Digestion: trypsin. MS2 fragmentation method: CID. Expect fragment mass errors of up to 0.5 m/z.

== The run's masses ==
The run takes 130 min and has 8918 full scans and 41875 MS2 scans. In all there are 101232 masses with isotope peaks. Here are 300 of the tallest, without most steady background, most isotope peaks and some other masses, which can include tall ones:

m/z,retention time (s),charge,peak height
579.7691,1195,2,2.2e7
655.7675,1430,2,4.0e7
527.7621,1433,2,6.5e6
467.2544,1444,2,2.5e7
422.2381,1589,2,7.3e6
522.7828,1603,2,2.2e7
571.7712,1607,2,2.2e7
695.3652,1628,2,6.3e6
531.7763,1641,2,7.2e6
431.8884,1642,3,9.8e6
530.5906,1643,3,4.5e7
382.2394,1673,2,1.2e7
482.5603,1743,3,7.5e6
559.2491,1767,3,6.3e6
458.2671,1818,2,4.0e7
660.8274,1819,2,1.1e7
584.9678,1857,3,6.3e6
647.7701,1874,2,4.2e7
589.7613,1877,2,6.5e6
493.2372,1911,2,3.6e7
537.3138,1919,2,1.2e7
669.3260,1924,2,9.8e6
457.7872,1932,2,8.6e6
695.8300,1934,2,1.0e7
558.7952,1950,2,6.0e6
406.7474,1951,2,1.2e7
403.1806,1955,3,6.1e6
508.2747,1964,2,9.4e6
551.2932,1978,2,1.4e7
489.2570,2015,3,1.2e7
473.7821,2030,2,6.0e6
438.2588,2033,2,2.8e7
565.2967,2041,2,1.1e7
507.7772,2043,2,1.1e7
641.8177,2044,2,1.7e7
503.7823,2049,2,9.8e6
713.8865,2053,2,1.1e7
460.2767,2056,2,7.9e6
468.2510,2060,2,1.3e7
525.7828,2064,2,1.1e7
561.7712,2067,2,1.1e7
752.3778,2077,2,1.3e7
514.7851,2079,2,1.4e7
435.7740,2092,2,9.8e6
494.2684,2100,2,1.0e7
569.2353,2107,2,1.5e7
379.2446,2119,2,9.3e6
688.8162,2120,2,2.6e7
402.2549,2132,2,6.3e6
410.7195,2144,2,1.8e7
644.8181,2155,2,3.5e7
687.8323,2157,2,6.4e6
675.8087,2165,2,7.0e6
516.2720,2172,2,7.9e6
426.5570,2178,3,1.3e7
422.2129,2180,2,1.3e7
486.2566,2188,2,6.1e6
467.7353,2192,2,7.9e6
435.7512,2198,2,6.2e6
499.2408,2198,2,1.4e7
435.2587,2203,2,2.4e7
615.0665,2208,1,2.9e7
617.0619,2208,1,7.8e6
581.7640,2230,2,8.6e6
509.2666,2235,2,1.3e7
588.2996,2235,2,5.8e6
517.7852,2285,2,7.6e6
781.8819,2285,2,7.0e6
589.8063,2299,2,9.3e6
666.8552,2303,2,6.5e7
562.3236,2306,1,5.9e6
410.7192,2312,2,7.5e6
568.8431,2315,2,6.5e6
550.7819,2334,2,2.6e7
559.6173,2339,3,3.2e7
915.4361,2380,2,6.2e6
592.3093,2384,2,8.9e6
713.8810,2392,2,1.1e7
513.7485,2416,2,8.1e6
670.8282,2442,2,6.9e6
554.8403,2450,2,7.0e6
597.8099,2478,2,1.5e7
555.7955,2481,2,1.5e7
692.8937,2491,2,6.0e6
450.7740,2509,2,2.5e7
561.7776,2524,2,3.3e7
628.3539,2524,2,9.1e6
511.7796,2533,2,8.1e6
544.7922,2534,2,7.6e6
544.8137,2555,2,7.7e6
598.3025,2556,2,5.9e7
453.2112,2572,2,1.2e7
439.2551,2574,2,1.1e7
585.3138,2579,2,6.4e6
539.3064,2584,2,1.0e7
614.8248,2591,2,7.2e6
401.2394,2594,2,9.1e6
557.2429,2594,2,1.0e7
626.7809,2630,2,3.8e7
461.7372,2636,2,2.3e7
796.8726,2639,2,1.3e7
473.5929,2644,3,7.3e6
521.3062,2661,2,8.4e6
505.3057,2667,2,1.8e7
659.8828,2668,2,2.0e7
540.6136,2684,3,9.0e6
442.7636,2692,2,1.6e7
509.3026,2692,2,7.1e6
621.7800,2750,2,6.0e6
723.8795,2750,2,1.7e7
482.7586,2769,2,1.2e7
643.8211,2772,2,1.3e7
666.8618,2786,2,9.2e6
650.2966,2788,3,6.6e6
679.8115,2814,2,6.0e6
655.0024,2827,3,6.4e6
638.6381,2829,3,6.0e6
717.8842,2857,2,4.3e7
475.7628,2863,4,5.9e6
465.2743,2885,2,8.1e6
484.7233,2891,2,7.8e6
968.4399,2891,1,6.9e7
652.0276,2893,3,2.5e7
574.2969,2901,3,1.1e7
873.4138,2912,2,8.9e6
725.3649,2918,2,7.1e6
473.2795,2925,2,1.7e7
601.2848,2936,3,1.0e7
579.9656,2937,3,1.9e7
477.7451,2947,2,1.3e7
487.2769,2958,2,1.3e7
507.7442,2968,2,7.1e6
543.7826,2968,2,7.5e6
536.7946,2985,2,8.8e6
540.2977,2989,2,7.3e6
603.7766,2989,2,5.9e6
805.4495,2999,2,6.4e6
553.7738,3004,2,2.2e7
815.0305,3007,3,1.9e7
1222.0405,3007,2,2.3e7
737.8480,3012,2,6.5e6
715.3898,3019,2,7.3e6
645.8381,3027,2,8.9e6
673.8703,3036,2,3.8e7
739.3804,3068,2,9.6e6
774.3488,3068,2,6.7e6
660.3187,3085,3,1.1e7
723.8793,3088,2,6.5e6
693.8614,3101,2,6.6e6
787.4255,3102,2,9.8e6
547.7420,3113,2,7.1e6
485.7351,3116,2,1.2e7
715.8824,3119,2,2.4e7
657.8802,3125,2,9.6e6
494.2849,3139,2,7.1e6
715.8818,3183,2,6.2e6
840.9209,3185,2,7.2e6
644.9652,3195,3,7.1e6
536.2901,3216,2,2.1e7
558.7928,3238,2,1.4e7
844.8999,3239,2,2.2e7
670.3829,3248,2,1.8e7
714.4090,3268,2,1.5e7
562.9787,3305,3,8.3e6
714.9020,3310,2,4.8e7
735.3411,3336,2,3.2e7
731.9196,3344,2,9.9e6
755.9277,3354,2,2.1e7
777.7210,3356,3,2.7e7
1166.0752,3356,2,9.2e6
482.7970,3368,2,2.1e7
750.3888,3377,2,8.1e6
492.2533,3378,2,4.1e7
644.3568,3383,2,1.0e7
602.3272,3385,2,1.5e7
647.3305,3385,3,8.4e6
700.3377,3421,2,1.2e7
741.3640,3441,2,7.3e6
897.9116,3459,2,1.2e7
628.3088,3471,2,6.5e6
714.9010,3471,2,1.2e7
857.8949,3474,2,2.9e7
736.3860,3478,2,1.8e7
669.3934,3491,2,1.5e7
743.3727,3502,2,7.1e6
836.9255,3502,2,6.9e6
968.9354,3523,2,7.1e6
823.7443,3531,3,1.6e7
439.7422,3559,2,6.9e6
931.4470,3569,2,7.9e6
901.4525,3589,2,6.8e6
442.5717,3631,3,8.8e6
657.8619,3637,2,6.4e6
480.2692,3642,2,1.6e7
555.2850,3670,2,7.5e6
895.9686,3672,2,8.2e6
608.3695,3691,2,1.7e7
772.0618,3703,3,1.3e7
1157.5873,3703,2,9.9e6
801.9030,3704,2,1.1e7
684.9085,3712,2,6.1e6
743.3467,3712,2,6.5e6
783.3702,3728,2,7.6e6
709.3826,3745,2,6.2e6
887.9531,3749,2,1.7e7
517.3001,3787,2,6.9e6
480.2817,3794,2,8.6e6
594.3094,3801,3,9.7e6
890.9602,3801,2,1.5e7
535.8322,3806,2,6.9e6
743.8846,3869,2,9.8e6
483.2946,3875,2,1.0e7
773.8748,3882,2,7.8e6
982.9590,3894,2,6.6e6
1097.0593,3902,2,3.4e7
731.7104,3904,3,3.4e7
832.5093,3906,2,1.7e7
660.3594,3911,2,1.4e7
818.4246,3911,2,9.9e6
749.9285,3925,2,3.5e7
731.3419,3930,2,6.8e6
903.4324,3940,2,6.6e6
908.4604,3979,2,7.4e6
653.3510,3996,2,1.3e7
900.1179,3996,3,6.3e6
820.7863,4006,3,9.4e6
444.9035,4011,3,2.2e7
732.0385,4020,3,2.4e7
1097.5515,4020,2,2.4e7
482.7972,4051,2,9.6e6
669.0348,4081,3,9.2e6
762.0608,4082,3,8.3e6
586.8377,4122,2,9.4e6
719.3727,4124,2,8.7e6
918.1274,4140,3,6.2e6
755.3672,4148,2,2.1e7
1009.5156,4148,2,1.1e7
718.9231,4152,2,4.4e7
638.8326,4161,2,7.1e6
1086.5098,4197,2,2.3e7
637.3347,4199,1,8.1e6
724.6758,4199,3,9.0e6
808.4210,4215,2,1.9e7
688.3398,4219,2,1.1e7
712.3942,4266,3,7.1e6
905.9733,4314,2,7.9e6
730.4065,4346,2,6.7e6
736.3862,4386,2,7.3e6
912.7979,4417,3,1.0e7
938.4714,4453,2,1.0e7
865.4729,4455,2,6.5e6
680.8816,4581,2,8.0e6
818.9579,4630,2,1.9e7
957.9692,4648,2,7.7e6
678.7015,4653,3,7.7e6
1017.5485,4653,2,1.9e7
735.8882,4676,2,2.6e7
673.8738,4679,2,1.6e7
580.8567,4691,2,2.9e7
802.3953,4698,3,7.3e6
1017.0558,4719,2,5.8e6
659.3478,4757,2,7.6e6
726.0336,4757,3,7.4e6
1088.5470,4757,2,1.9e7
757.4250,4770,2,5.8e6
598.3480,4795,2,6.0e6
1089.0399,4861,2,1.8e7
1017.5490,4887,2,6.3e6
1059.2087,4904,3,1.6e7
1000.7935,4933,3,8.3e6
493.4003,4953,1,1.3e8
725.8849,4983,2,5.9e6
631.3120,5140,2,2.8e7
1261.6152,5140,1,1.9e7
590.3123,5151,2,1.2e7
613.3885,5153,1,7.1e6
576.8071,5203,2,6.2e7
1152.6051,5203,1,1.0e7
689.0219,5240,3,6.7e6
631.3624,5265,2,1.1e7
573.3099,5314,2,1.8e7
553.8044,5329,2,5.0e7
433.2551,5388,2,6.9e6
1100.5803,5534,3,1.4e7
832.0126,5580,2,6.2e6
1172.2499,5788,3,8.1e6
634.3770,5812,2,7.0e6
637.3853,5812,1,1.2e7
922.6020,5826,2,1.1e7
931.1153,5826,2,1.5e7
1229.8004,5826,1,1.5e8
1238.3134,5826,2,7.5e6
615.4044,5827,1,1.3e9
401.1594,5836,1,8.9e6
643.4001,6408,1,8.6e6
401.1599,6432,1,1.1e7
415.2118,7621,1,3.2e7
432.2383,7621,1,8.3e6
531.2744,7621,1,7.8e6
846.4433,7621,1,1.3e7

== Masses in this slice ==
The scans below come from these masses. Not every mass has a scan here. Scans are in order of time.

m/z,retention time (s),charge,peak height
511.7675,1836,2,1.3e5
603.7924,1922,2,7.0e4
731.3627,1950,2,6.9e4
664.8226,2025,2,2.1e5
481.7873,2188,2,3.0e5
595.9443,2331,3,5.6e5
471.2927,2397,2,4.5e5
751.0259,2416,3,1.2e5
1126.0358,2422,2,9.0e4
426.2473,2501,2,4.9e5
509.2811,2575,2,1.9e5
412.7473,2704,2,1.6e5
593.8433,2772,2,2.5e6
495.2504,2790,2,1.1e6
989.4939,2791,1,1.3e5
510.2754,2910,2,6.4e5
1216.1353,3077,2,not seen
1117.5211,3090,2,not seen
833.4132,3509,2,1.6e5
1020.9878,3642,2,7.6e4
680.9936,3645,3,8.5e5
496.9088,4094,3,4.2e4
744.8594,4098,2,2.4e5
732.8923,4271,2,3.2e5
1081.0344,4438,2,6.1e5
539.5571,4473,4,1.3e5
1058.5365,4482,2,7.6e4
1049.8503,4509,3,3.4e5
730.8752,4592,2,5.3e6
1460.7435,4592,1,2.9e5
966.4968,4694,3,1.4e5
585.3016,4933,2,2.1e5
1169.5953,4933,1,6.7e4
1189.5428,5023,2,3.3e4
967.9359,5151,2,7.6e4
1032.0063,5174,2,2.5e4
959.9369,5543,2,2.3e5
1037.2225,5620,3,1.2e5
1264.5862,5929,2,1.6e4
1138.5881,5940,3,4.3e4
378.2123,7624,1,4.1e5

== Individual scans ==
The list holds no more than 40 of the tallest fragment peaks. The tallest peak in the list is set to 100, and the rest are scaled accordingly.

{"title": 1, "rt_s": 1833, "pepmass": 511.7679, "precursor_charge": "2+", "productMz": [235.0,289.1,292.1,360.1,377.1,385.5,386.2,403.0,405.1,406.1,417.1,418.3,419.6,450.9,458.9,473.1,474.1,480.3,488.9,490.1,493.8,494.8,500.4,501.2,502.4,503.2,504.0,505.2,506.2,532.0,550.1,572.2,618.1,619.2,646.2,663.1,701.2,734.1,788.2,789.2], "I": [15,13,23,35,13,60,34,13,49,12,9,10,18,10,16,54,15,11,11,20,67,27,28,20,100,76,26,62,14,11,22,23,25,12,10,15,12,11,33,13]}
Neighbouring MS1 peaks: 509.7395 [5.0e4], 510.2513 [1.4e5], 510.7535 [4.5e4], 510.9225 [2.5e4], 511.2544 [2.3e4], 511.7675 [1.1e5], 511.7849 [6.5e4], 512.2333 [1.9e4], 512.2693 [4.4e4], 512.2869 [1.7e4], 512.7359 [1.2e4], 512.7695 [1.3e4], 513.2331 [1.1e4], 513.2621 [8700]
Interpreted peaks:
| m/z | ion |
|---|---|
| 289.1 | y2 |
| 360.1 | y3 |
| 473.1 | y4 |
| 572.2 | y5 |
| 701.2 | y6 |
| 788.2 | y7 |
| 235.0 | b2 |
| 450.9 | b4 |
| 550.1 | b5 |
| 663.1 | b6 |
| 532.0 | b5-H2O |
| 502.4 | prec-H2O++ |
| 474.1 | y4 iso1 |
| 789.2 | y7 iso1 |
Call: FSSEVIANR [very strong]

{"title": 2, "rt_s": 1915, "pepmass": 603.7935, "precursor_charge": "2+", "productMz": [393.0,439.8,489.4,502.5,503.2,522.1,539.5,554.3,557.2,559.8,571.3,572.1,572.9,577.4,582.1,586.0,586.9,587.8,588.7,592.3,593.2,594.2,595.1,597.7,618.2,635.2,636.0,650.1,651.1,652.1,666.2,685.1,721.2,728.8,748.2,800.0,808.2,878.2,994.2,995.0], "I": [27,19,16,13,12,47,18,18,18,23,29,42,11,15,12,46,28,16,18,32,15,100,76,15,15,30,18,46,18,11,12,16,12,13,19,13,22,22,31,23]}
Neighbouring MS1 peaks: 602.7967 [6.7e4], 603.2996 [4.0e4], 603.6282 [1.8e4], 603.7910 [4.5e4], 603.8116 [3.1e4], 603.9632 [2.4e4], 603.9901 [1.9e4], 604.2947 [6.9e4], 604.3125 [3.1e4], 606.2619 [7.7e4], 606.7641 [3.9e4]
Interpreted peaks:
| m/z | ion |
|---|---|
| 393.0 | y3 |
| 522.1 | y4 |
| 635.2 | y5 |
| 748.2 | y6 |
| 572.1 | b5 |
| 685.1 | b6 |
| 572.9 | b5 iso1 |
Call: SDQQLLEM[+15.9949]AR [very strong]

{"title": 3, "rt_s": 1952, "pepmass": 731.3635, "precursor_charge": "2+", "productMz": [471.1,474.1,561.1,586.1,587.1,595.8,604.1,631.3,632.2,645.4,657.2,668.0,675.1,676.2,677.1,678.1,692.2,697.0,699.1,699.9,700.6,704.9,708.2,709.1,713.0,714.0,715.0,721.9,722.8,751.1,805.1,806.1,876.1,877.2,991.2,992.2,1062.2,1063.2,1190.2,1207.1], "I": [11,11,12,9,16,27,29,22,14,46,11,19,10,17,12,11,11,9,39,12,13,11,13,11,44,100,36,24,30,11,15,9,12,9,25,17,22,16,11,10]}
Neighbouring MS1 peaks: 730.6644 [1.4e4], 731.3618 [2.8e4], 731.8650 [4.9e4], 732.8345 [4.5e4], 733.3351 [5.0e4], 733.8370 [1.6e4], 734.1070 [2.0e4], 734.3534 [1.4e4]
Interpreted peaks:
| m/z | ion |
|---|---|
| 474.1 | y4 |
| 561.1 | y5 |
| 676.2 | y6 |
| 805.1 | y7 |
| 876.1 | y8 |
| 991.2 | y9 |
| 1062.2 | y10 |
| 1190.2 | y11 |
| 595.8 | y11++ |
| 645.4 | y12++ |
| 471.1 | b5 |
| 586.1 | b6 |
| 657.2 | b7 |
| 806.1 | y7 iso1 |
| 992.2 | y9 iso1 |
| 1063.2 | y10 iso1 |
Call: TAVQADAEDSSIVR [very strong]

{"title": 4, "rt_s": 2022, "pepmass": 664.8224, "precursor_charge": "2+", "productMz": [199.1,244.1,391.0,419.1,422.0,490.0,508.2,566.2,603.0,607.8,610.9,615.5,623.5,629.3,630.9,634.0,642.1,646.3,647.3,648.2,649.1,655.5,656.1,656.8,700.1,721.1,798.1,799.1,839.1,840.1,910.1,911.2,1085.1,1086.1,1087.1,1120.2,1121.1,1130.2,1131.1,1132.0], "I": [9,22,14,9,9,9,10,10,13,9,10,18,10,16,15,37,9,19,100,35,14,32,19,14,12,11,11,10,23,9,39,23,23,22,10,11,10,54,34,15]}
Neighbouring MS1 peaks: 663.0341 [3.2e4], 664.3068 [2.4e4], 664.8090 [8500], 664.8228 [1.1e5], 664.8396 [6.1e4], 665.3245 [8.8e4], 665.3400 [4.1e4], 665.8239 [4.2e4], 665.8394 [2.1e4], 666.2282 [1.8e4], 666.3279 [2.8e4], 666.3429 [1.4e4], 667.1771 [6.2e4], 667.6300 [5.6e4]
Interpreted peaks:
| m/z | ion |
|---|---|
| 244.1 | y2 |
| 839.1 | y7 |
| 910.1 | y8 |
| 1130.2 | y10 |
| 199.1 | b2 |
| 419.1 | b4 |
| 490.0 | b5 |
| 1085.1 | b10 |
| 391.0 | a4 |
| 655.5 | prec-H2O++ |
| 840.1 | y7 iso1 |
| 911.2 | y8 iso1 |
| 1131.1 | y10 iso1 |
Call: VVGYADTYTDPK [very strong]

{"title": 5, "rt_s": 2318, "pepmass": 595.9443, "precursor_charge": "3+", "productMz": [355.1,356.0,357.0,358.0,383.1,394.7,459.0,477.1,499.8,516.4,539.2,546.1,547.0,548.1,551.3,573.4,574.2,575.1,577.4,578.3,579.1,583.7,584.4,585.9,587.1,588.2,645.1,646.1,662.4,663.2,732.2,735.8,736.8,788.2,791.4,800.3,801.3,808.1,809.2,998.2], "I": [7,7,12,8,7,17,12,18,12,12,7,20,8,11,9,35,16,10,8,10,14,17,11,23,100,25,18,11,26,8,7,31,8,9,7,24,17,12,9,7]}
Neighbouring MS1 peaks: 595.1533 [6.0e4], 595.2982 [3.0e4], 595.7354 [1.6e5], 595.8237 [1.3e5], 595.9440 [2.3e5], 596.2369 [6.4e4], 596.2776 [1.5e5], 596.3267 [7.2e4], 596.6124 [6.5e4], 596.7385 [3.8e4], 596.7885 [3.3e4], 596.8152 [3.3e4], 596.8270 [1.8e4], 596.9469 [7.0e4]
Interpreted peaks:
| m/z | ion |
|---|---|
| 477.1 | y5 |
| 394.7 | y8++ |
| 516.4 | y10++ |
| 662.4 | y12++ |
| 735.8 | y13++ |
| 800.3 | y14++ |
| 998.2 | b8 |
| 499.8 | b8++ |
| 548.1 | b9++ |
| 791.4 | y14-H2O++ |
| 539.2 | b9-H2O++ |
Call: ADEFEYKDPVDGSVSK [strong]

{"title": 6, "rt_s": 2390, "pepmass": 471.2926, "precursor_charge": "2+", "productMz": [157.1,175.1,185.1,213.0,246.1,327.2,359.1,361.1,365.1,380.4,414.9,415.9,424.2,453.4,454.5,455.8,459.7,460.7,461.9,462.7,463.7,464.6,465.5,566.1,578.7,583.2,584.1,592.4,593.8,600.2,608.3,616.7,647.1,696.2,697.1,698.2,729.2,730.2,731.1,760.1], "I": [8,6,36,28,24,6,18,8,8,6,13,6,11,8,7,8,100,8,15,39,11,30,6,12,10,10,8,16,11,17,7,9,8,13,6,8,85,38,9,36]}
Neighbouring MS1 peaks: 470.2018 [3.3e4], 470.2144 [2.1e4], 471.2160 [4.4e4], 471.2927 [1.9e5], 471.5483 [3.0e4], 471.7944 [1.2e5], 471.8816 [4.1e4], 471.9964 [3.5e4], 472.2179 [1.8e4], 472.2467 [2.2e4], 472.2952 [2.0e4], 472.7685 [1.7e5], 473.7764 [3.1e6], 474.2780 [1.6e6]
Interpreted peaks:
| m/z | ion |
|---|---|
| 175.1 | y1 |
| 246.1 | y2 |
| 359.1 | y3 |
| 600.2 | y5 |
| 729.2 | y6 |
| 365.1 | y6++ |
| 213.0 | b2 |
| 583.2 | b5 |
| 696.2 | b6 |
| 157.1 | y1-H2O |
| 566.1 | b5-NH3 |
| 185.1 | a2 |
| 697.1 | b6 iso1 |
| 730.2 | y6 iso1 |
Call: IVEQLLAR [very strong]

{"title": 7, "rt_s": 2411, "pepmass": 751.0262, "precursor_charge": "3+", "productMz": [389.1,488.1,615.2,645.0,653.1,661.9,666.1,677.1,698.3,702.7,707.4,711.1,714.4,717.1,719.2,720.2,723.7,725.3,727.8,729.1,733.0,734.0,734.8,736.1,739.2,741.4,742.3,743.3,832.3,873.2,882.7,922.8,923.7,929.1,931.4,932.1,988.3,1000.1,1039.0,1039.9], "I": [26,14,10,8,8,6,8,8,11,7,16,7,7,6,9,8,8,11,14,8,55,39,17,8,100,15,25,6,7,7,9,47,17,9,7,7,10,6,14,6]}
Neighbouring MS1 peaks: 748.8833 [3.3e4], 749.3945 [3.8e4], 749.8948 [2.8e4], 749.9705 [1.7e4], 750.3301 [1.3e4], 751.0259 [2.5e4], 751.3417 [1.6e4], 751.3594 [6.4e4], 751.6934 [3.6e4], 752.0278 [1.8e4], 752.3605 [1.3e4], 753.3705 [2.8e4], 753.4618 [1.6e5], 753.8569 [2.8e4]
Interpreted peaks:
| m/z | ion |
|---|---|
| 389.1 | y3 |
| 488.1 | y4 |
| 661.9 | y13++ |
| 711.1 | y14++ |
| 929.1 | b9 |
| 615.2 | b13++ |
| 882.7 | b18++ |
| 932.1 | b19++ |
| 988.3 | b20++ |
| 1039.0 | b21++ |
| 698.3 | b7-NH3 |
| 707.4 | b15-H2O++ |
| 922.8 | b19-H2O++ |
Call: QVANSTNDVAGDGTTC[+57.0215]ATVLTR [weak]

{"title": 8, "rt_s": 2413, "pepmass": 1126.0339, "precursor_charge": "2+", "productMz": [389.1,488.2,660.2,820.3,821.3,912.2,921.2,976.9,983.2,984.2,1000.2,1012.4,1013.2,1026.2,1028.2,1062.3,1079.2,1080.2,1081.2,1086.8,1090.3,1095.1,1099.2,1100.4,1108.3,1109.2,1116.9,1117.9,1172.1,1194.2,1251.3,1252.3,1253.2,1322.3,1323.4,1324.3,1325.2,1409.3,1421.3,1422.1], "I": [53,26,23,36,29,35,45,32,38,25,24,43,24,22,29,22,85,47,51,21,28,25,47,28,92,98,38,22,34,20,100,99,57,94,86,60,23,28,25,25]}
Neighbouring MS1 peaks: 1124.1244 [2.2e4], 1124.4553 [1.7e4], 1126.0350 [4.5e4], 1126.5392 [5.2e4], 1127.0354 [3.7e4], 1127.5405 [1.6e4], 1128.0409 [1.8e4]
Interpreted peaks:
| m/z | ion |
|---|---|
| 389.1 | y3 |
| 488.2 | y4 |
| 660.2 | y6 |
| 820.3 | y7 |
| 921.2 | y8 |
| 1079.2 | y10 |
| 1194.2 | y11 |
| 1251.3 | y12 |
| 1322.3 | y13 |
| 1421.3 | y14 |
| 976.9 | y19++ |
| 1012.4 | y20++ |
| 1000.2 | b10 |
| 1172.1 | b12 |
| 912.2 | b9-NH3 |
| 983.2 | b10-NH3 |
| 1062.3 | y10-NH3 or y21++ |
| 1116.9 | prec-H2O++ |
| 984.2 | b10-NH3 iso1 |
| 1080.2 | y10 iso1 |
| 1323.4 | y13 iso1 |
| 1422.1 | y14 iso1 |
Call: QVANSTNDVAGDGTTC[+57.0215]ATVLTR [very strong]

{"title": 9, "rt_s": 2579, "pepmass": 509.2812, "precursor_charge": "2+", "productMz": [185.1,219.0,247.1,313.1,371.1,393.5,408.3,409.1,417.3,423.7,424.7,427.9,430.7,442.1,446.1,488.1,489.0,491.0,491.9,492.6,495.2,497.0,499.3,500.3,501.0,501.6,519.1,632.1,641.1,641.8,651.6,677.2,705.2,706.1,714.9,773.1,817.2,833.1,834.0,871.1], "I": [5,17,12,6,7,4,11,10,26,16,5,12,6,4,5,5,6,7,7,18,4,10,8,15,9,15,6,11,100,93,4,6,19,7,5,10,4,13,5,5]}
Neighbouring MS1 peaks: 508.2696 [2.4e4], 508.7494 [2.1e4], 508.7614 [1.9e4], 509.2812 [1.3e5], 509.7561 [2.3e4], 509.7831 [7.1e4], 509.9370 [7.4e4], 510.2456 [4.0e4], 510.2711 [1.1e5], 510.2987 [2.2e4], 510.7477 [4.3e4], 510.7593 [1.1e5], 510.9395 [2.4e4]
Interpreted peaks:
| m/z | ion |
|---|---|
| 519.1 | y4 |
| 705.2 | y5 |
| 833.1 | y6 |
| 417.3 | y6++ |
| 185.1 | b2 |
| 313.1 | b3 |
| 499.3 | b4 |
| 871.1 | b7 |
| 371.1 | y3-NH3 |
| 500.3 | prec-H2O++ |
| 706.1 | y5 iso1 |
| 834.0 | y6 iso1 |
Call: IAQWMLQK [strong]

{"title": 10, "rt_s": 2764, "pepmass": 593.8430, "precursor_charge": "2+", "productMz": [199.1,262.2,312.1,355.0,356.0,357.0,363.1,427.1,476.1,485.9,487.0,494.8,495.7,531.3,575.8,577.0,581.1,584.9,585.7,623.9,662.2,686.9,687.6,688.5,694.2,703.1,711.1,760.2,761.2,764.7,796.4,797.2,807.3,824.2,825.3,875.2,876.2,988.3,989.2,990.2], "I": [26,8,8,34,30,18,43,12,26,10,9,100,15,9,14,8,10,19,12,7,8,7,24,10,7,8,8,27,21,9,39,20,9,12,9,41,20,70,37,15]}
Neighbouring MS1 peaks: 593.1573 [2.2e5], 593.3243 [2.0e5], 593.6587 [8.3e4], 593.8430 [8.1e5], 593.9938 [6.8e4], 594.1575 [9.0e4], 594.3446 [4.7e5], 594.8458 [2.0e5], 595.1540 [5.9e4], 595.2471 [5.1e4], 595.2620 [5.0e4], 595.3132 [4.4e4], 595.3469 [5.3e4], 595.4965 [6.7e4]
Interpreted peaks:
| m/z | ion |
|---|---|
| 262.2 | y2 |
| 363.1 | y3 |
| 476.1 | y4 |
| 703.1 | y6 |
| 760.2 | y7 |
| 875.2 | y8 |
| 988.3 | y9 |
| 494.8 | y9++ |
| 199.1 | b2 |
| 312.1 | b3 |
| 427.1 | b4 |
| 711.1 | b7 |
| 824.2 | b8 |
| 581.1 | b6-NH3 |
| 694.2 | b7-NH3 |
| 807.3 | b8-NH3 |
| 584.9 | prec-H2O++ |
| 876.2 | y8 iso1 |
| 989.2 | y9 iso1 |
Call: VVIDGNLITSR [very strong]

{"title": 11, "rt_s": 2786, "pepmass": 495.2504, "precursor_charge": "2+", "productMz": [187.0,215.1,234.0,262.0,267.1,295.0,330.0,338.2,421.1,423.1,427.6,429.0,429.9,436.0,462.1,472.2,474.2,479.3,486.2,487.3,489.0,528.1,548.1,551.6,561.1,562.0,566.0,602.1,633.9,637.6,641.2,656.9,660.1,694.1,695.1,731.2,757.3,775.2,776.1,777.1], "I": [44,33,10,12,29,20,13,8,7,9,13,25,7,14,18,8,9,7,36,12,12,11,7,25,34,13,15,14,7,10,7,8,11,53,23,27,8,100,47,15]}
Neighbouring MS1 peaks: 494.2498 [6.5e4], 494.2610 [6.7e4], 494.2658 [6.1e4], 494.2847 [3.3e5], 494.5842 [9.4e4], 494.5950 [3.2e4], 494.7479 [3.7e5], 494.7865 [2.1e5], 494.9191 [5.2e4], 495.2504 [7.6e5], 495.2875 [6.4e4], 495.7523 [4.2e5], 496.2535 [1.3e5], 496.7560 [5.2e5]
Interpreted peaks:
| m/z | ion |
|---|---|
| 462.1 | y3 |
| 561.1 | y4 |
| 660.1 | y5 |
| 775.2 | y6 |
| 215.1 | b2 |
| 330.0 | b3 |
| 429.0 | b4 |
| 528.1 | b5 |
| 757.3 | y6-H2O |
| 187.0 | a2 |
| 486.2 | prec-H2O++ |
| 429.9 | b4 iso1 |
| 562.0 | y4 iso1 |
| 776.1 | y6 iso1 |
Call: DVDVVEWK [strong]

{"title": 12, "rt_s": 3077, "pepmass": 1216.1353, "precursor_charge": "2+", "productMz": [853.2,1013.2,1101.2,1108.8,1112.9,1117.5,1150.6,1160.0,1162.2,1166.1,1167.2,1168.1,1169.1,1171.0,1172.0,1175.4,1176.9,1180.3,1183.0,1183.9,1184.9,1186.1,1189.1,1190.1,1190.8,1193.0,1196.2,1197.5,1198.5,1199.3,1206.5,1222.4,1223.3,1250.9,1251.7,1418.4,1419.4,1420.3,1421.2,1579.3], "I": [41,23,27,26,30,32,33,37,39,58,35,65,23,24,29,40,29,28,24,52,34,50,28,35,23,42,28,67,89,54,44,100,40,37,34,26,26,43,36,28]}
Interpreted peaks:
| m/z | ion |
|---|---|
| 1206.5 | prec-H2O++ |
Call: ILLESGHFDHDQANPQLVIAGR as its M+1 isotope [very weak]; APPTAAVAASGGGGGGSKRWTDIFAK as its M+1 isotope [very weak]
The evidence is split between these peptides.

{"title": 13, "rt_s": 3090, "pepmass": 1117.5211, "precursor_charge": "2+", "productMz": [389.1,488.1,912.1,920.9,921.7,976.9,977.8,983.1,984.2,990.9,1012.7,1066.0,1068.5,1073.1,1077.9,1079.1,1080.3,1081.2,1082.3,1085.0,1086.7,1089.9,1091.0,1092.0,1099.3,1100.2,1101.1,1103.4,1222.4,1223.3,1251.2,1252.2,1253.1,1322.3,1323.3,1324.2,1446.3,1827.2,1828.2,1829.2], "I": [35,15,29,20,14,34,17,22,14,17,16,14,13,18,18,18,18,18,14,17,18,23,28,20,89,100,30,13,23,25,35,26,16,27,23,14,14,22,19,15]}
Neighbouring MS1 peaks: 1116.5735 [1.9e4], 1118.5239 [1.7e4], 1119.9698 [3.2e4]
Against scan 8, this peptide measures about 17.03 Da lighter. The peaks in common include that scan's y3, y4, y10, y12, y13 and y19++. Moved by the same mass: that scan's b10 to 983.1.
Interpreted peaks:
| m/z | ion |
|---|---|
| 389.1 | y3 |
| 488.1 | y4 |
| 1079.1 | y10 |
| 1251.2 | y12 |
| 1322.3 | y13 |
| 976.9 | y19++ |
| 912.1 | b9 |
| 983.1 | b10 |
| 984.2 | b10 iso1 |
| 1252.2 | y12 iso1 |
| 1323.3 | y13 iso1 |
Call: [-17.0265]-QVANSTNDVAGDGTTC[+57.0215]ATVLTR [strong]

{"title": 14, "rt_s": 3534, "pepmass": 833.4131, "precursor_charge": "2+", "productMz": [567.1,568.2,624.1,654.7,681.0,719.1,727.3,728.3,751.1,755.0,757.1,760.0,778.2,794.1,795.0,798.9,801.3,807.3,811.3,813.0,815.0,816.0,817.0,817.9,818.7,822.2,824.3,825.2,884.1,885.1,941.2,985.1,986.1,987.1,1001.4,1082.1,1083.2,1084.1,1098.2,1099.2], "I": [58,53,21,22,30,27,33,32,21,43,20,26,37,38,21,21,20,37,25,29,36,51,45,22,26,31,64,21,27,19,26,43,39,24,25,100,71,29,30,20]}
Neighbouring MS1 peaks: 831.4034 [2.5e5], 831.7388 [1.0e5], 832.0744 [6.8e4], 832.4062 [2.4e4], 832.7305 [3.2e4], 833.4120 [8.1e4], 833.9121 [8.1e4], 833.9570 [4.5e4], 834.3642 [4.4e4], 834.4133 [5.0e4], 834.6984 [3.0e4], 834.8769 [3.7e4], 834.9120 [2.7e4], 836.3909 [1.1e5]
Interpreted peaks:
| m/z | ion |
|---|---|
| 624.1 | y6 |
| 755.0 | y7 |
| 884.1 | y8 |
| 985.1 | y9 |
| 1098.2 | y10 |
| 727.3 | y13++ |
| 681.0 | b6 |
| 824.3 | prec-H2O++ |
| 885.1 | y8 iso1 |
| 1099.2 | y10 iso1 |
Call: VLNQLLTEMDGM[+15.9949]SAK [weak]; VLNQLLTEM[+15.9949]DGMSAK [very weak]
These differ only in where the modification sits.

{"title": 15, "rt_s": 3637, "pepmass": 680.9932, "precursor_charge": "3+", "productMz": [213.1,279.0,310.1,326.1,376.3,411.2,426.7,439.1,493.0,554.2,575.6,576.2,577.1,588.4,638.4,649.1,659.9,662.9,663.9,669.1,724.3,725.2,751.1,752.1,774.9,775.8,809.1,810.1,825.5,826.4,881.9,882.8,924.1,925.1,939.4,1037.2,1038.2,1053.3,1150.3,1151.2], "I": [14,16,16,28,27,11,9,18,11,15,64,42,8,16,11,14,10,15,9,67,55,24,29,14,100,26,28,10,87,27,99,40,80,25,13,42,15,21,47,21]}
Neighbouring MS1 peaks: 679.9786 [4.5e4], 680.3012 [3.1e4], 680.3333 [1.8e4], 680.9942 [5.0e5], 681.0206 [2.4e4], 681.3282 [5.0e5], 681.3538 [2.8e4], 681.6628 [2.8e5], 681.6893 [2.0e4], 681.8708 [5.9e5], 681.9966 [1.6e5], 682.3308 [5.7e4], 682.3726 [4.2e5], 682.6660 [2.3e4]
Interpreted peaks:
| m/z | ion |
|---|---|
| 411.2 | y3 |
| 751.1 | y7 |
| 376.3 | y7++ |
| 638.4 | y11++ |
| 724.3 | y13++ |
| 774.9 | y14++ |
| 825.5 | y15++ |
| 881.9 | y16++ |
| 588.4 | y16+++ |
| 939.4 | y17++ |
| 279.0 | b2 |
| 493.0 | b4 |
| 576.2 | b5-H2O |
| 577.1 | b5-H2O iso1 |
| 752.1 | y7 iso1 |
Call: YDLTTGDYLFTPAGDVHR [very strong]

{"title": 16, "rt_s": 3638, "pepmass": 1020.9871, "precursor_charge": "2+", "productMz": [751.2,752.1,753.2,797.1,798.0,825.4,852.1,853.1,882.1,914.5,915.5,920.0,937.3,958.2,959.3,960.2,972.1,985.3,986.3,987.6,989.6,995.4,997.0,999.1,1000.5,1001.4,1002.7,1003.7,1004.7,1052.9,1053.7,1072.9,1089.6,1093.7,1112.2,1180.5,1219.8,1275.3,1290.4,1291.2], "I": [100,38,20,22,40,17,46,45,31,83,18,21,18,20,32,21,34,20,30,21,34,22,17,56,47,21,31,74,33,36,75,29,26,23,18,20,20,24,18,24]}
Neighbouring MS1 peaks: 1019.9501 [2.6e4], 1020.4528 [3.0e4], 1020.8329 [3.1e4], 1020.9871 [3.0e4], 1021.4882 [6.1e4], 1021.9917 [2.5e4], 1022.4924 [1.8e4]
Interpreted peaks:
| m/z | ion |
|---|---|
| 751.2 | y7 |
| 852.1 | y8 |
| 999.1 | y9 |
| 1112.2 | y10 |
| 1275.3 | y11 |
| 825.4 | y15++ |
| 1290.4 | b11 |
| 752.1 | y7 iso1 |
Call: YDLTTGDYLFTPAGDVHR [strong]

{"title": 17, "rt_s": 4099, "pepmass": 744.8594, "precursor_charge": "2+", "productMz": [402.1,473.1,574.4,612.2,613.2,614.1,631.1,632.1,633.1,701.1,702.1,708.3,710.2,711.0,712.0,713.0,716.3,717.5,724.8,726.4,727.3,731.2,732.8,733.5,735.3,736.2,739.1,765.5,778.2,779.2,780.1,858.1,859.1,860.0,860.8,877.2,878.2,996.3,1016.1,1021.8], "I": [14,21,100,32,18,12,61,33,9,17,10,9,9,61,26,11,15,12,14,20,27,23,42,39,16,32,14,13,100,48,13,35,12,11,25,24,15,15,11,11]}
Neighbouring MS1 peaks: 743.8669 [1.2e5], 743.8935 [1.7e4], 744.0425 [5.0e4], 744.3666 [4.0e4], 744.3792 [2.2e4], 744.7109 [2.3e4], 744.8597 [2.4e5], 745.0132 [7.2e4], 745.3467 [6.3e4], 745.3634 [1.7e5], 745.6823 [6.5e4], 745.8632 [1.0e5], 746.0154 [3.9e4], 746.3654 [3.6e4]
Interpreted peaks:
| m/z | ion |
|---|---|
| 402.1 | y3 |
| 473.1 | y4 |
| 631.1 | y6 |
| 778.2 | y7 |
| 877.2 | y8 |
| 612.2 | b5 |
| 711.0 | b6 |
| 858.1 | b7 |
| 1016.1 | b9 |
| 632.1 | y6 iso1 |
| 712.0 | b6 iso1 |
| 779.2 | y7 iso1 |
| 859.1 | b7 iso1 |
| 878.2 | y8 iso1 |
Call: FDYDAVFGTALNR [very strong]

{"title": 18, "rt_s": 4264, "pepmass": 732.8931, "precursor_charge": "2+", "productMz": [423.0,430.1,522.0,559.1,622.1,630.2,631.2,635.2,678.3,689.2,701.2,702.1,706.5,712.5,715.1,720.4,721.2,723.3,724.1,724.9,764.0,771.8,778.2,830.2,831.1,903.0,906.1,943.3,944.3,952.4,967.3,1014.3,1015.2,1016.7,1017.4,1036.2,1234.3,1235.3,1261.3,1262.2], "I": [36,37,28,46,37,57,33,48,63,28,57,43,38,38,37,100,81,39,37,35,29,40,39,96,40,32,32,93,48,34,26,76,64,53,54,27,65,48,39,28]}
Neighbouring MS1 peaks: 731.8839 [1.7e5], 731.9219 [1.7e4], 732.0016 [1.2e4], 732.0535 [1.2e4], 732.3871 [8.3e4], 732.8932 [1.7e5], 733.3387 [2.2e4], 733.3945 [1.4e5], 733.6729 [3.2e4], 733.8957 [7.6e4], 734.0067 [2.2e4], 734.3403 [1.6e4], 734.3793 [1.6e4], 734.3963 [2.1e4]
Interpreted peaks:
| m/z | ion |
|---|---|
| 430.1 | y4 |
| 559.1 | y5 |
| 630.2 | y6 |
| 701.2 | y7 |
| 830.2 | y8 |
| 943.3 | y9 |
| 1014.3 | y10 |
| 1234.3 | y12 |
| 522.0 | b5 |
| 635.2 | b6 |
| 764.0 | b7 |
| 906.1 | b9 |
| 1261.3 | b12 |
| 831.1 | y8 iso1 |
| 944.3 | y9 iso1 |
| 1235.3 | y12 iso1 |
| 1262.2 | b12 iso1 |
Call: MVGYALEAAEILGK [very strong]

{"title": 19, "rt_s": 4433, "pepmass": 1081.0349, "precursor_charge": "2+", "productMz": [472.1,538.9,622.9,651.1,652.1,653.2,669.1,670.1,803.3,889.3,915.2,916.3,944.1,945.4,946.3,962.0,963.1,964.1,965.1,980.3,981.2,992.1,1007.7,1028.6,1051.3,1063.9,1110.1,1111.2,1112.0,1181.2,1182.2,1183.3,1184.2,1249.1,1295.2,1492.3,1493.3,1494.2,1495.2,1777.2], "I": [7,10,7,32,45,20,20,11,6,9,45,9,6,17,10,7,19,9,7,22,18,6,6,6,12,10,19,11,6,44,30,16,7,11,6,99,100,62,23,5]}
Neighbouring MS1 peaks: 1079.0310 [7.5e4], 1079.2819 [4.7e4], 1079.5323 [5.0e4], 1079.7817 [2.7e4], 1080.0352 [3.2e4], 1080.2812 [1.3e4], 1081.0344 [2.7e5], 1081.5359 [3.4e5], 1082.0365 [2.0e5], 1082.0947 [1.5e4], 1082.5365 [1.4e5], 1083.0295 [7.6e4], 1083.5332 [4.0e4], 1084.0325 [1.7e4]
Interpreted peaks:
| m/z | ion |
|---|---|
| 472.1 | y4 |
| 963.1 | y8 |
| 1110.1 | y9 |
| 1181.2 | y10 |
| 1492.3 | y13 |
| 889.3 | y16++ |
| 945.4 | y17++ |
| 669.1 | b7 |
| 980.3 | b10 |
| 1051.3 | b11 |
| 538.9 | b6-NH3 |
| 651.1 | b7-H2O |
| 652.1 | b7-NH3 |
| 653.2 | b7-NH3 iso1 |
| 964.1 | y8 iso1 |
| 1111.2 | y9 iso1 |
| 1182.2 | y10 iso1 |
| 1493.3 | y13 iso1 |
Call: EAALGNIPTIAFC[+57.0215]DTDSPLR [very strong]

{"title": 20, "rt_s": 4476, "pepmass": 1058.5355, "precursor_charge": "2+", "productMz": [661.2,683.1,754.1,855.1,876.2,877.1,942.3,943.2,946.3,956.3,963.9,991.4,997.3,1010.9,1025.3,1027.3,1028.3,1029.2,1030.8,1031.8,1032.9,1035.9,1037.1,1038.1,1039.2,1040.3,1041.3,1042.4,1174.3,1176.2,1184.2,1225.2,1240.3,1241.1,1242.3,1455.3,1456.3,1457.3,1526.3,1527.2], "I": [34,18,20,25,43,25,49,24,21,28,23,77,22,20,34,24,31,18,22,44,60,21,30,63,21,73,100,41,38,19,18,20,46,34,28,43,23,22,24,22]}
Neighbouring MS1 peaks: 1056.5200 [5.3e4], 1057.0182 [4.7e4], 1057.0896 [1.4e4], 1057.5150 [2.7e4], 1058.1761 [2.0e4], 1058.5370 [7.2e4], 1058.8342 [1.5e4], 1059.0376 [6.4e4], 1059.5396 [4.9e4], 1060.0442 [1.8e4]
Interpreted peaks:
| m/z | ion |
|---|---|
| 683.1 | y5 |
| 754.1 | y6 |
| 855.1 | y7 |
| 942.3 | y8 |
| 1240.3 | y11 |
| 1455.3 | y13 |
| 1526.3 | y14 |
| 661.2 | b6 |
| 876.2 | b8 |
| 1174.3 | b11 |
| 877.1 | b8 iso1 |
| 943.2 | y8 iso1 |
| 1241.1 | y11 iso1 |
| 1456.3 | y13 iso1 |
| 1527.2 | y14 iso1 |
Call: YAEILASQGQLSTAMEYLK [moderate]; YAEILASQGQLSTAM[+15.9949]EFLK [very weak]
The evidence is split between these peptides.

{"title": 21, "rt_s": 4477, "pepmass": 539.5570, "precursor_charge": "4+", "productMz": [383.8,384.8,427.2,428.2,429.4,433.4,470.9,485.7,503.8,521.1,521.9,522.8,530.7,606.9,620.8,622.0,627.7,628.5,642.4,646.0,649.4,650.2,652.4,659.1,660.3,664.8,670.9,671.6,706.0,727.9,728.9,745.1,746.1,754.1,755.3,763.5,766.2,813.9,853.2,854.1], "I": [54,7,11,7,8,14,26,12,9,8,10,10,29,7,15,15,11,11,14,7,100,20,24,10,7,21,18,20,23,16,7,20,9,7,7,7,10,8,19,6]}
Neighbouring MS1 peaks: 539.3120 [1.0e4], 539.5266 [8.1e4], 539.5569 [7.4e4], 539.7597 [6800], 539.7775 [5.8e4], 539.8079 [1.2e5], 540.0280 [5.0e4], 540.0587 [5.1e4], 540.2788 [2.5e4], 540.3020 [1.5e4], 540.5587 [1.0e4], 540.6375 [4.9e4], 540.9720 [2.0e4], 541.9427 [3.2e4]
Interpreted peaks:
| m/z | ion |
|---|---|
| 763.5 | y7 |
| 620.8 | y12++ |
| 649.4 | y13++ |
| 706.0 | y14++ |
Call: LSAC[+57.0215]VDVLGGLIHGVIGHPLK [strong]

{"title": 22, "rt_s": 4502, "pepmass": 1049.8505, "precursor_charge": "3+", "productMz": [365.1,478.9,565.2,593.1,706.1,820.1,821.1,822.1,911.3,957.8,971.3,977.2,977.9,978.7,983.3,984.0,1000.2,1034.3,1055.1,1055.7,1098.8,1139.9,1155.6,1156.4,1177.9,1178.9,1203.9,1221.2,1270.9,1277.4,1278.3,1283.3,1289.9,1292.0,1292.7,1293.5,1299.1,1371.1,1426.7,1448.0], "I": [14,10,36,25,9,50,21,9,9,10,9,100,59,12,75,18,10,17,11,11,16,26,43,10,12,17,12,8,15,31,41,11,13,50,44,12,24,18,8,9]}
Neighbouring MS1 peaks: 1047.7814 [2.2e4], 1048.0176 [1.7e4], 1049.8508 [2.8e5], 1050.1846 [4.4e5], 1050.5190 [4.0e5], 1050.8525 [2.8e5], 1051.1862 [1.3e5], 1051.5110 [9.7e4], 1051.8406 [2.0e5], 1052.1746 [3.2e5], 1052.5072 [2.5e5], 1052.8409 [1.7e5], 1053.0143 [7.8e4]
Interpreted peaks:
| m/z | ion |
|---|---|
| 478.9 | y4 |
| 593.1 | y5 |
| 706.1 | y6 |
| 820.1 | y7 |
| 1034.3 | y9 |
| 911.3 | y17++ |
| 1292.0 | y24++ |
| 565.2 | b6 |
| 957.8 | b19++ |
| 1278.3 | b25++ |
| 1371.1 | b27++ |
| 1098.8 | b22-H2O++ |
| 1155.6 | b23-H2O++ |
| 821.1 | y7 iso1 |
Call: TVPPAVPGIM[+15.9949]FLSGGQSEEEATLNLNAM[+15.9949]NK [weak]

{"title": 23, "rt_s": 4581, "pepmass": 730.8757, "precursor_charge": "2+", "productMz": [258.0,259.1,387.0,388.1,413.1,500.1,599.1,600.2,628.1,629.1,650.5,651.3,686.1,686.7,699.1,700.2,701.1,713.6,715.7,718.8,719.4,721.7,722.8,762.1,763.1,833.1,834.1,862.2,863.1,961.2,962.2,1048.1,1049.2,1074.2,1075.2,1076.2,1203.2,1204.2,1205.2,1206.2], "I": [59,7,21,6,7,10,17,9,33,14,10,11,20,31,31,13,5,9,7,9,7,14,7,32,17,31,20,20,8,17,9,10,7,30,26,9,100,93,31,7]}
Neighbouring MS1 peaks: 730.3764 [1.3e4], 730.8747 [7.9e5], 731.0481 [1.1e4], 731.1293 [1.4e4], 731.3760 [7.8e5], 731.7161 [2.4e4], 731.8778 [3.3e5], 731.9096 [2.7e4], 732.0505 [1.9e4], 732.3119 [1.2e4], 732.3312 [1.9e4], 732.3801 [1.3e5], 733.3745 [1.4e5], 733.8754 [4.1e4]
Interpreted peaks:
| m/z | ion |
|---|---|
| 258.0 | y3 |
| 387.0 | y4 |
| 500.1 | y5 |
| 628.1 | y6 |
| 699.1 | y7 |
| 862.2 | y8 |
| 1048.1 | y9 |
| 413.1 | b4 |
| 599.1 | b5 |
| 762.1 | b6 |
| 833.1 | b7 |
| 961.2 | b8 |
| 1074.2 | b9 |
| 1203.2 | b10 |
| 721.7 | prec-H2O++ |
| 388.1 | y4 iso1 |
| 600.2 | b5 iso1 |
| 629.1 | y6 iso1 |
| 700.2 | y7 iso1 |
| 763.1 | b6 iso1 |
| 834.1 | b7 iso1 |
| 863.1 | y8 iso1 |
| 962.2 | b8 iso1 |
| 1049.2 | y9 iso1 |
| 1075.2 | b9 iso1 |
| 1204.2 | b10 iso1 |
Call: IEGIWYAQLEPAA [very strong]

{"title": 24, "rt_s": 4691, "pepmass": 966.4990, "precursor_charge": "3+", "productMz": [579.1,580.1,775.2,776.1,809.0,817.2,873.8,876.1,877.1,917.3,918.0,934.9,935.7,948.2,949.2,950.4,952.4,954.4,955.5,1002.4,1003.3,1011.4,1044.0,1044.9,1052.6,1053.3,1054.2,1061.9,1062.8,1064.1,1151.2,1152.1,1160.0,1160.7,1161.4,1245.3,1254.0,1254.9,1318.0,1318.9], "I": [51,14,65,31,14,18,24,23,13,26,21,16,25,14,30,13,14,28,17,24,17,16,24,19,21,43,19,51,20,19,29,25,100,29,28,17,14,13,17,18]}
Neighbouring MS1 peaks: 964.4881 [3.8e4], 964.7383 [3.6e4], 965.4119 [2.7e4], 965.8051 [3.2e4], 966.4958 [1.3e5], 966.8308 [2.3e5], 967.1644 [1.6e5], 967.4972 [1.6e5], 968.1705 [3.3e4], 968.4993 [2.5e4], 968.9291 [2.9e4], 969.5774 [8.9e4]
Interpreted peaks:
| m/z | ion |
|---|---|
| 579.1 | y5 |
| 775.2 | y7 |
| 876.1 | y8 |
| 1064.1 | y10 |
| 1151.2 | y11 |
| 817.2 | b14++ |
| 873.8 | b15++ |
| 1011.4 | b18++ |
| 1061.9 | b19++ |
| 1160.0 | b21++ |
| 1254.0 | b23++ |
| 1318.0 | b24++ |
| 1161.4 | b10-NH3 |
| 1002.4 | b18-H2O++ |
| 917.3 | b16++ or b8-H2O |
| 1053.3 | b19-H2O++ or b19-NH3++ |
| 580.1 | y5 iso1 |
| 776.1 | y7 iso1 |
| 877.1 | y8 iso1 |
| 1152.1 | y11 iso1 |
Call: IDHLQSQINELQTLLSSTTPVSTKDE [strong]

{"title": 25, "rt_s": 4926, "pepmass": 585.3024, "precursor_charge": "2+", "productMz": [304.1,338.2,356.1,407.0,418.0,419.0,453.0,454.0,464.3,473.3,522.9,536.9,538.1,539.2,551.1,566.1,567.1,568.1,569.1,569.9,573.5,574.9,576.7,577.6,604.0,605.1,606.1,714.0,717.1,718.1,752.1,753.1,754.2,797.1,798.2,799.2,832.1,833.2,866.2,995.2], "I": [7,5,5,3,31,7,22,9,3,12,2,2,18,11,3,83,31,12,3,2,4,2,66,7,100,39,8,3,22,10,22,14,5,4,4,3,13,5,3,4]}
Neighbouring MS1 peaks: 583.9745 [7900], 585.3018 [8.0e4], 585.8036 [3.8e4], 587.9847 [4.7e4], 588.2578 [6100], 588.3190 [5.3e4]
Interpreted peaks:
| m/z | ion |
|---|---|
| 304.1 | y2 |
| 418.0 | y3 |
| 604.0 | y4 |
| 717.1 | y5 |
| 832.1 | y6 |
| 473.3 | y7++ |
| 338.2 | b3 |
| 453.0 | b4 |
| 566.1 | b5 |
| 752.1 | b6 |
| 866.2 | b7 |
| 995.2 | b8 |
| 538.1 | a5 |
| 419.0 | y3 iso1 |
| 454.0 | b4 iso1 |
| 567.1 | b5 iso1 |
| 605.1 | y4 iso1 |
| 718.1 | y5 iso1 |
| 753.1 | b6 iso1 |
| 833.2 | y6 iso1 |
Call: [-17.0265]-QLLDIWNER [very strong]

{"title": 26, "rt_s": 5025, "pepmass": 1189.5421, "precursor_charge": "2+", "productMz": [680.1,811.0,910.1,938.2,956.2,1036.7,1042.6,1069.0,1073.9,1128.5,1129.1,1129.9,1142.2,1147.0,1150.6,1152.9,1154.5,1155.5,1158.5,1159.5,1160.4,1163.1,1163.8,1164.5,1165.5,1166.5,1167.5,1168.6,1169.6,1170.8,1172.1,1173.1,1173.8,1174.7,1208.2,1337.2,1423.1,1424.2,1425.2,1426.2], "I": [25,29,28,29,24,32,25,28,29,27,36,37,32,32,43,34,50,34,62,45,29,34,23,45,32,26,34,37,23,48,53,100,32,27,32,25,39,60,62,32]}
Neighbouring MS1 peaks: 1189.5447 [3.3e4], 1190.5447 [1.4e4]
Interpreted peaks:
| m/z | ion |
|---|---|
| 1042.6 | b10 |
Call: ELLANDADISEFDDELYFMK [weak]

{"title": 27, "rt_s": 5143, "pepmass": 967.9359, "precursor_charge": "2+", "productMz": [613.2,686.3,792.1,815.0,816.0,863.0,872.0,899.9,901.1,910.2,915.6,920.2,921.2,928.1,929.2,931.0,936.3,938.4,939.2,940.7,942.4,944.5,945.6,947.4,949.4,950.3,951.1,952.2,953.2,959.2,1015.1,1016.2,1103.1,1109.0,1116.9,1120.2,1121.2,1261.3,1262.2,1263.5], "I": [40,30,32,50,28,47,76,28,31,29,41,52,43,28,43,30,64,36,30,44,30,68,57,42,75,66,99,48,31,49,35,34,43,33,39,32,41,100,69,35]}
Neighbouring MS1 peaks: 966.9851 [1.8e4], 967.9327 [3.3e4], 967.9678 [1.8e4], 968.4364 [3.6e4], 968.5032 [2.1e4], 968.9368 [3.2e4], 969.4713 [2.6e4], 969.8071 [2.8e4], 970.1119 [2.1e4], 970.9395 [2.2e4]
Interpreted peaks:
| m/z | ion |
|---|---|
| 686.3 | y6 |
| 928.1 | y8 |
| 910.2 | y8-H2O |
| 959.2 | prec-H2O++ |
Call: FFANQALQSIENTM[+15.9949]MSS [weak]; FFANQALQSIENTMM[+15.9949]SS [weak]
These differ only in where the modification sits.

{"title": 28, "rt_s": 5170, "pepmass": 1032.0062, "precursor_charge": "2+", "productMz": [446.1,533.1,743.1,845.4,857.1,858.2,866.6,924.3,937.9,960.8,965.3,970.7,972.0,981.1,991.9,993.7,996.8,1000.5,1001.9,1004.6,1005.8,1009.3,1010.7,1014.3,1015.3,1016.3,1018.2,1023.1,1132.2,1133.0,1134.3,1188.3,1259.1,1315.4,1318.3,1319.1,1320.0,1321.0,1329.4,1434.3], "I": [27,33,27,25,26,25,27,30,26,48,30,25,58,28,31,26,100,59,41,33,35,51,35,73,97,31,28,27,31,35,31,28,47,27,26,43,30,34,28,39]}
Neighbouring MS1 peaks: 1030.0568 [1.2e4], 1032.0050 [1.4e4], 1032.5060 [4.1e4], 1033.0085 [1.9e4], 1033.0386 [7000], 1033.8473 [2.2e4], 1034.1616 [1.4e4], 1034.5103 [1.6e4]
Interpreted peaks:
| m/z | ion |
|---|---|
| 533.1 | y5 |
| 743.1 | y7 |
| 857.1 | y9 |
| 972.0 | y10 |
| 1132.2 | y11 |
| 1318.3 | y12 |
| 996.8 | y19++ |
| 1188.3 | b11-H2O |
| 446.1 | y4 or b5 |
| 1023.1 | prec-H2O++ |
Call: AGGFLALDWC[+57.0215]DGGPLSSLAR [strong]

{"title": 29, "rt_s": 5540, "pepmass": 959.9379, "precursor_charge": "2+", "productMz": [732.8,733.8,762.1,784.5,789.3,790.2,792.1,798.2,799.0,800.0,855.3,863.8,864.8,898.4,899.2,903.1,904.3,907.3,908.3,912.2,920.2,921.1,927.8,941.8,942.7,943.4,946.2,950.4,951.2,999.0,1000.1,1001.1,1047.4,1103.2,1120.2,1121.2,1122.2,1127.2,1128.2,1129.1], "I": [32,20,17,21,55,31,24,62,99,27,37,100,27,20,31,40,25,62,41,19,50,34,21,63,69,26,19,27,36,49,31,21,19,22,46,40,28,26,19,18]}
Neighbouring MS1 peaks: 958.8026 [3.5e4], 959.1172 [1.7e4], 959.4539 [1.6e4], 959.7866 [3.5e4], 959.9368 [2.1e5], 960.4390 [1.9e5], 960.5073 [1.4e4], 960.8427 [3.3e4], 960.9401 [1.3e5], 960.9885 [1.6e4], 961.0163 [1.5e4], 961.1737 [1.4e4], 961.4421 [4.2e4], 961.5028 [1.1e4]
Interpreted peaks:
| m/z | ion |
|---|---|
| 799.0 | y7 |
| 912.2 | y8 |
| 999.0 | y9 |
| 1127.2 | y10 |
| 792.1 | b7 |
| 920.2 | b8 |
| 1120.2 | b10 |
| 1103.2 | b10-NH3 |
| 800.0 | y7 iso1 |
| 921.1 | b8 iso1 |
| 1000.1 | y9 iso1 |
| 1121.2 | b10 iso1 |
| 1128.2 | y10 iso1 |
Call: FFANQALQSIENTMMSS [strong]; FFANQALQSIDNVM[+15.9949]MSS [very weak]
The evidence is split between these peptides.

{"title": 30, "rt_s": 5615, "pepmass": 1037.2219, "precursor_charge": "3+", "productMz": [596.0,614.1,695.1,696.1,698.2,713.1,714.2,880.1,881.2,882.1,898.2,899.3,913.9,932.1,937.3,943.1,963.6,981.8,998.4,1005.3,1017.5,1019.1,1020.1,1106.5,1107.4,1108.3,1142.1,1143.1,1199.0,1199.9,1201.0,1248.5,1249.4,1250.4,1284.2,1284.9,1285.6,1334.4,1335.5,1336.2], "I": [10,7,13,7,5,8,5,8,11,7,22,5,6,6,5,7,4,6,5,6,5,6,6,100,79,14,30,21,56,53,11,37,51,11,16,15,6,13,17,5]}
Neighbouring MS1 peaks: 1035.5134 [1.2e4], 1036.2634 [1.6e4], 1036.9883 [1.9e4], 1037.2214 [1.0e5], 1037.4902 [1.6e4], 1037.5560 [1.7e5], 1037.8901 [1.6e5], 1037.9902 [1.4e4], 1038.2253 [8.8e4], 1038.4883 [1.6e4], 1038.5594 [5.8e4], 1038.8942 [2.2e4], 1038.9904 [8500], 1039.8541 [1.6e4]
Interpreted peaks:
| m/z | ion |
|---|---|
| 943.1 | y17++ |
| 1106.5 | y20++ |
| 1142.1 | y21++ |
| 1199.0 | y22++ |
| 1248.5 | y23++ |
| 1284.2 | y24++ |
| 1334.4 | y25++ |
| 614.1 | b7 |
| 713.1 | b8 |
| 898.2 | b10 |
| 596.0 | b7-H2O |
| 695.1 | b8-H2O |
| 881.2 | b10-NH3 |
| 696.1 | b8-H2O iso1 |
| 882.1 | b10-NH3 iso1 |
| 899.3 | b10 iso1 |
Call: GELAATAVNAPMVPAEVLSELKPFVELGEK [weak]

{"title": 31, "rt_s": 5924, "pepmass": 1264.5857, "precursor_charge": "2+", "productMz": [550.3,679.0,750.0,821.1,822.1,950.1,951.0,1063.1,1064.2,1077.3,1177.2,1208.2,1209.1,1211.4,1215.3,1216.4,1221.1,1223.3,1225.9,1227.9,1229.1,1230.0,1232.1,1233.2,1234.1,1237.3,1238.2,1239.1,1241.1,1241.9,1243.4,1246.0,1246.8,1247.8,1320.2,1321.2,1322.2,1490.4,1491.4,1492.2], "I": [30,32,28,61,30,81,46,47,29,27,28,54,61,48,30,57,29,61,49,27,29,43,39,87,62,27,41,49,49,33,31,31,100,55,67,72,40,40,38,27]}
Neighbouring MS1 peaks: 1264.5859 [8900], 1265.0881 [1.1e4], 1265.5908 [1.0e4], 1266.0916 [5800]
Interpreted peaks: none
Call: unknown

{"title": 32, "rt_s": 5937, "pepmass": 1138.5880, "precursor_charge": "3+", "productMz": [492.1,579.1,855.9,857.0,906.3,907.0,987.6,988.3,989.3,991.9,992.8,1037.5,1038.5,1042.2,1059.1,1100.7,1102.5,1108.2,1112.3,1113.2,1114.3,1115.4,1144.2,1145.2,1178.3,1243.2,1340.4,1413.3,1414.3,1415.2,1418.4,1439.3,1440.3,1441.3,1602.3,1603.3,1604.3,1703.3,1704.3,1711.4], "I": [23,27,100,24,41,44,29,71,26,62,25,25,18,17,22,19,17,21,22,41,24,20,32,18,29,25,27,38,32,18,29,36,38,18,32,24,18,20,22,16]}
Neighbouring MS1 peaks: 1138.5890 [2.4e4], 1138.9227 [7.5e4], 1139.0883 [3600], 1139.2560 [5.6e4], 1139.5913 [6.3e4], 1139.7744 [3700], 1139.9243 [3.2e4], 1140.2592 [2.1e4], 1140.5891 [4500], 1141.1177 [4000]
Interpreted peaks:
| m/z | ion |
|---|---|
| 492.1 | y4 |
| 579.1 | y5 |
| 1144.2 | y9 |
| 1243.2 | y10 |
| 1413.3 | y12 |
| 906.3 | y16++ |
| 988.3 | y17++ |
| 1037.5 | y18++ |
| 1178.3 | y21++ |
| 1059.1 | b9 |
| 1340.4 | b12 |
| 1439.3 | b13 |
| 1418.4 | b25++ |
| 1042.2 | b9-NH3 |
| 1112.3 | b10-H2O |
| 1113.2 | b10-NH3 |
| 991.9 | b18-H2O++ |
| 1114.3 | b10-NH3 iso1 |
| 1145.2 | y9 iso1 |
| 1414.3 | y12 iso1 |
| 1440.3 | b13 iso1 |
Call: VLIDNIEDFAPIVYTPTVGLVC[+57.0215]QNYSGLFR [strong]

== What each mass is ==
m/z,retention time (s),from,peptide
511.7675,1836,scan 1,FSSEVIANR
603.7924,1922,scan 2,SDQQLLEM[+15.9949]AR
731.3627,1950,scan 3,TAVQADAEDSSIVR
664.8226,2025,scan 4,VVGYADTYTDPK
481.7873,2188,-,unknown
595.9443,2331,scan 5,ADEFEYKDPVDGSVSK
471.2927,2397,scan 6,IVEQLLAR
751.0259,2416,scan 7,QVANSTNDVAGDGTTC[+57.0215]ATVLTR (uncertain)
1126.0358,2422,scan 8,QVANSTNDVAGDGTTC[+57.0215]ATVLTR
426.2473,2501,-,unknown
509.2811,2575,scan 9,IAQWMLQK
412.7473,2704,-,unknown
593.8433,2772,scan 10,VVIDGNLITSR
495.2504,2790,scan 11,DVDVVEWK
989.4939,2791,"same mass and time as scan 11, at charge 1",DVDVVEWK
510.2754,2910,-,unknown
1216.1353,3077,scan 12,ILLESGHFDHDQANPQLVIAGR as its M+1 isotope (only a guess)
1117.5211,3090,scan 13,[-17.0265]-QVANSTNDVAGDGTTC[+57.0215]ATVLTR
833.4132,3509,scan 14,VLNQLLTEMDGM[+15.9949]SAK (site uncertain)
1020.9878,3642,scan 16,YDLTTGDYLFTPAGDVHR
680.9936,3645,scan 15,YDLTTGDYLFTPAGDVHR
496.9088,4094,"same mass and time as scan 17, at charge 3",FDYDAVFGTALNR
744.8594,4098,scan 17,FDYDAVFGTALNR
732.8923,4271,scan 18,MVGYALEAAEILGK
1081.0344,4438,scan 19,EAALGNIPTIAFC[+57.0215]DTDSPLR
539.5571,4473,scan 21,LSAC[+57.0215]VDVLGGLIHGVIGHPLK
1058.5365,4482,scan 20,YAEILASQGQLSTAMEYLK (uncertain)
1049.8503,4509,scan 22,TVPPAVPGIM[+15.9949]FLSGGQSEEEATLNLNAM[+15.9949]NK (uncertain)
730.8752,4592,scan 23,IEGIWYAQLEPAA
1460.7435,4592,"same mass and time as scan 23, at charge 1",IEGIWYAQLEPAA
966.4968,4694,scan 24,IDHLQSQINELQTLLSSTTPVSTKDE
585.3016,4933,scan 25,[-17.0265]-QLLDIWNER
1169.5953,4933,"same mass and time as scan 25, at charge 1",[-17.0265]-QLLDIWNER
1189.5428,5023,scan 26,ELLANDADISEFDDELYFMK (uncertain)
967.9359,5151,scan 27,FFANQALQSIENTM[+15.9949]MSS (site uncertain)
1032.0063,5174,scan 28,AGGFLALDWC[+57.0215]DGGPLSSLAR
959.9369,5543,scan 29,FFANQALQSIENTMMSS
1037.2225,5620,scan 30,GELAATAVNAPMVPAEVLSELKPFVELGEK (uncertain)
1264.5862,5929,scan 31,unknown
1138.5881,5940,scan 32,VLIDNIEDFAPIVYTPTVGLVC[+57.0215]QNYSGLFR
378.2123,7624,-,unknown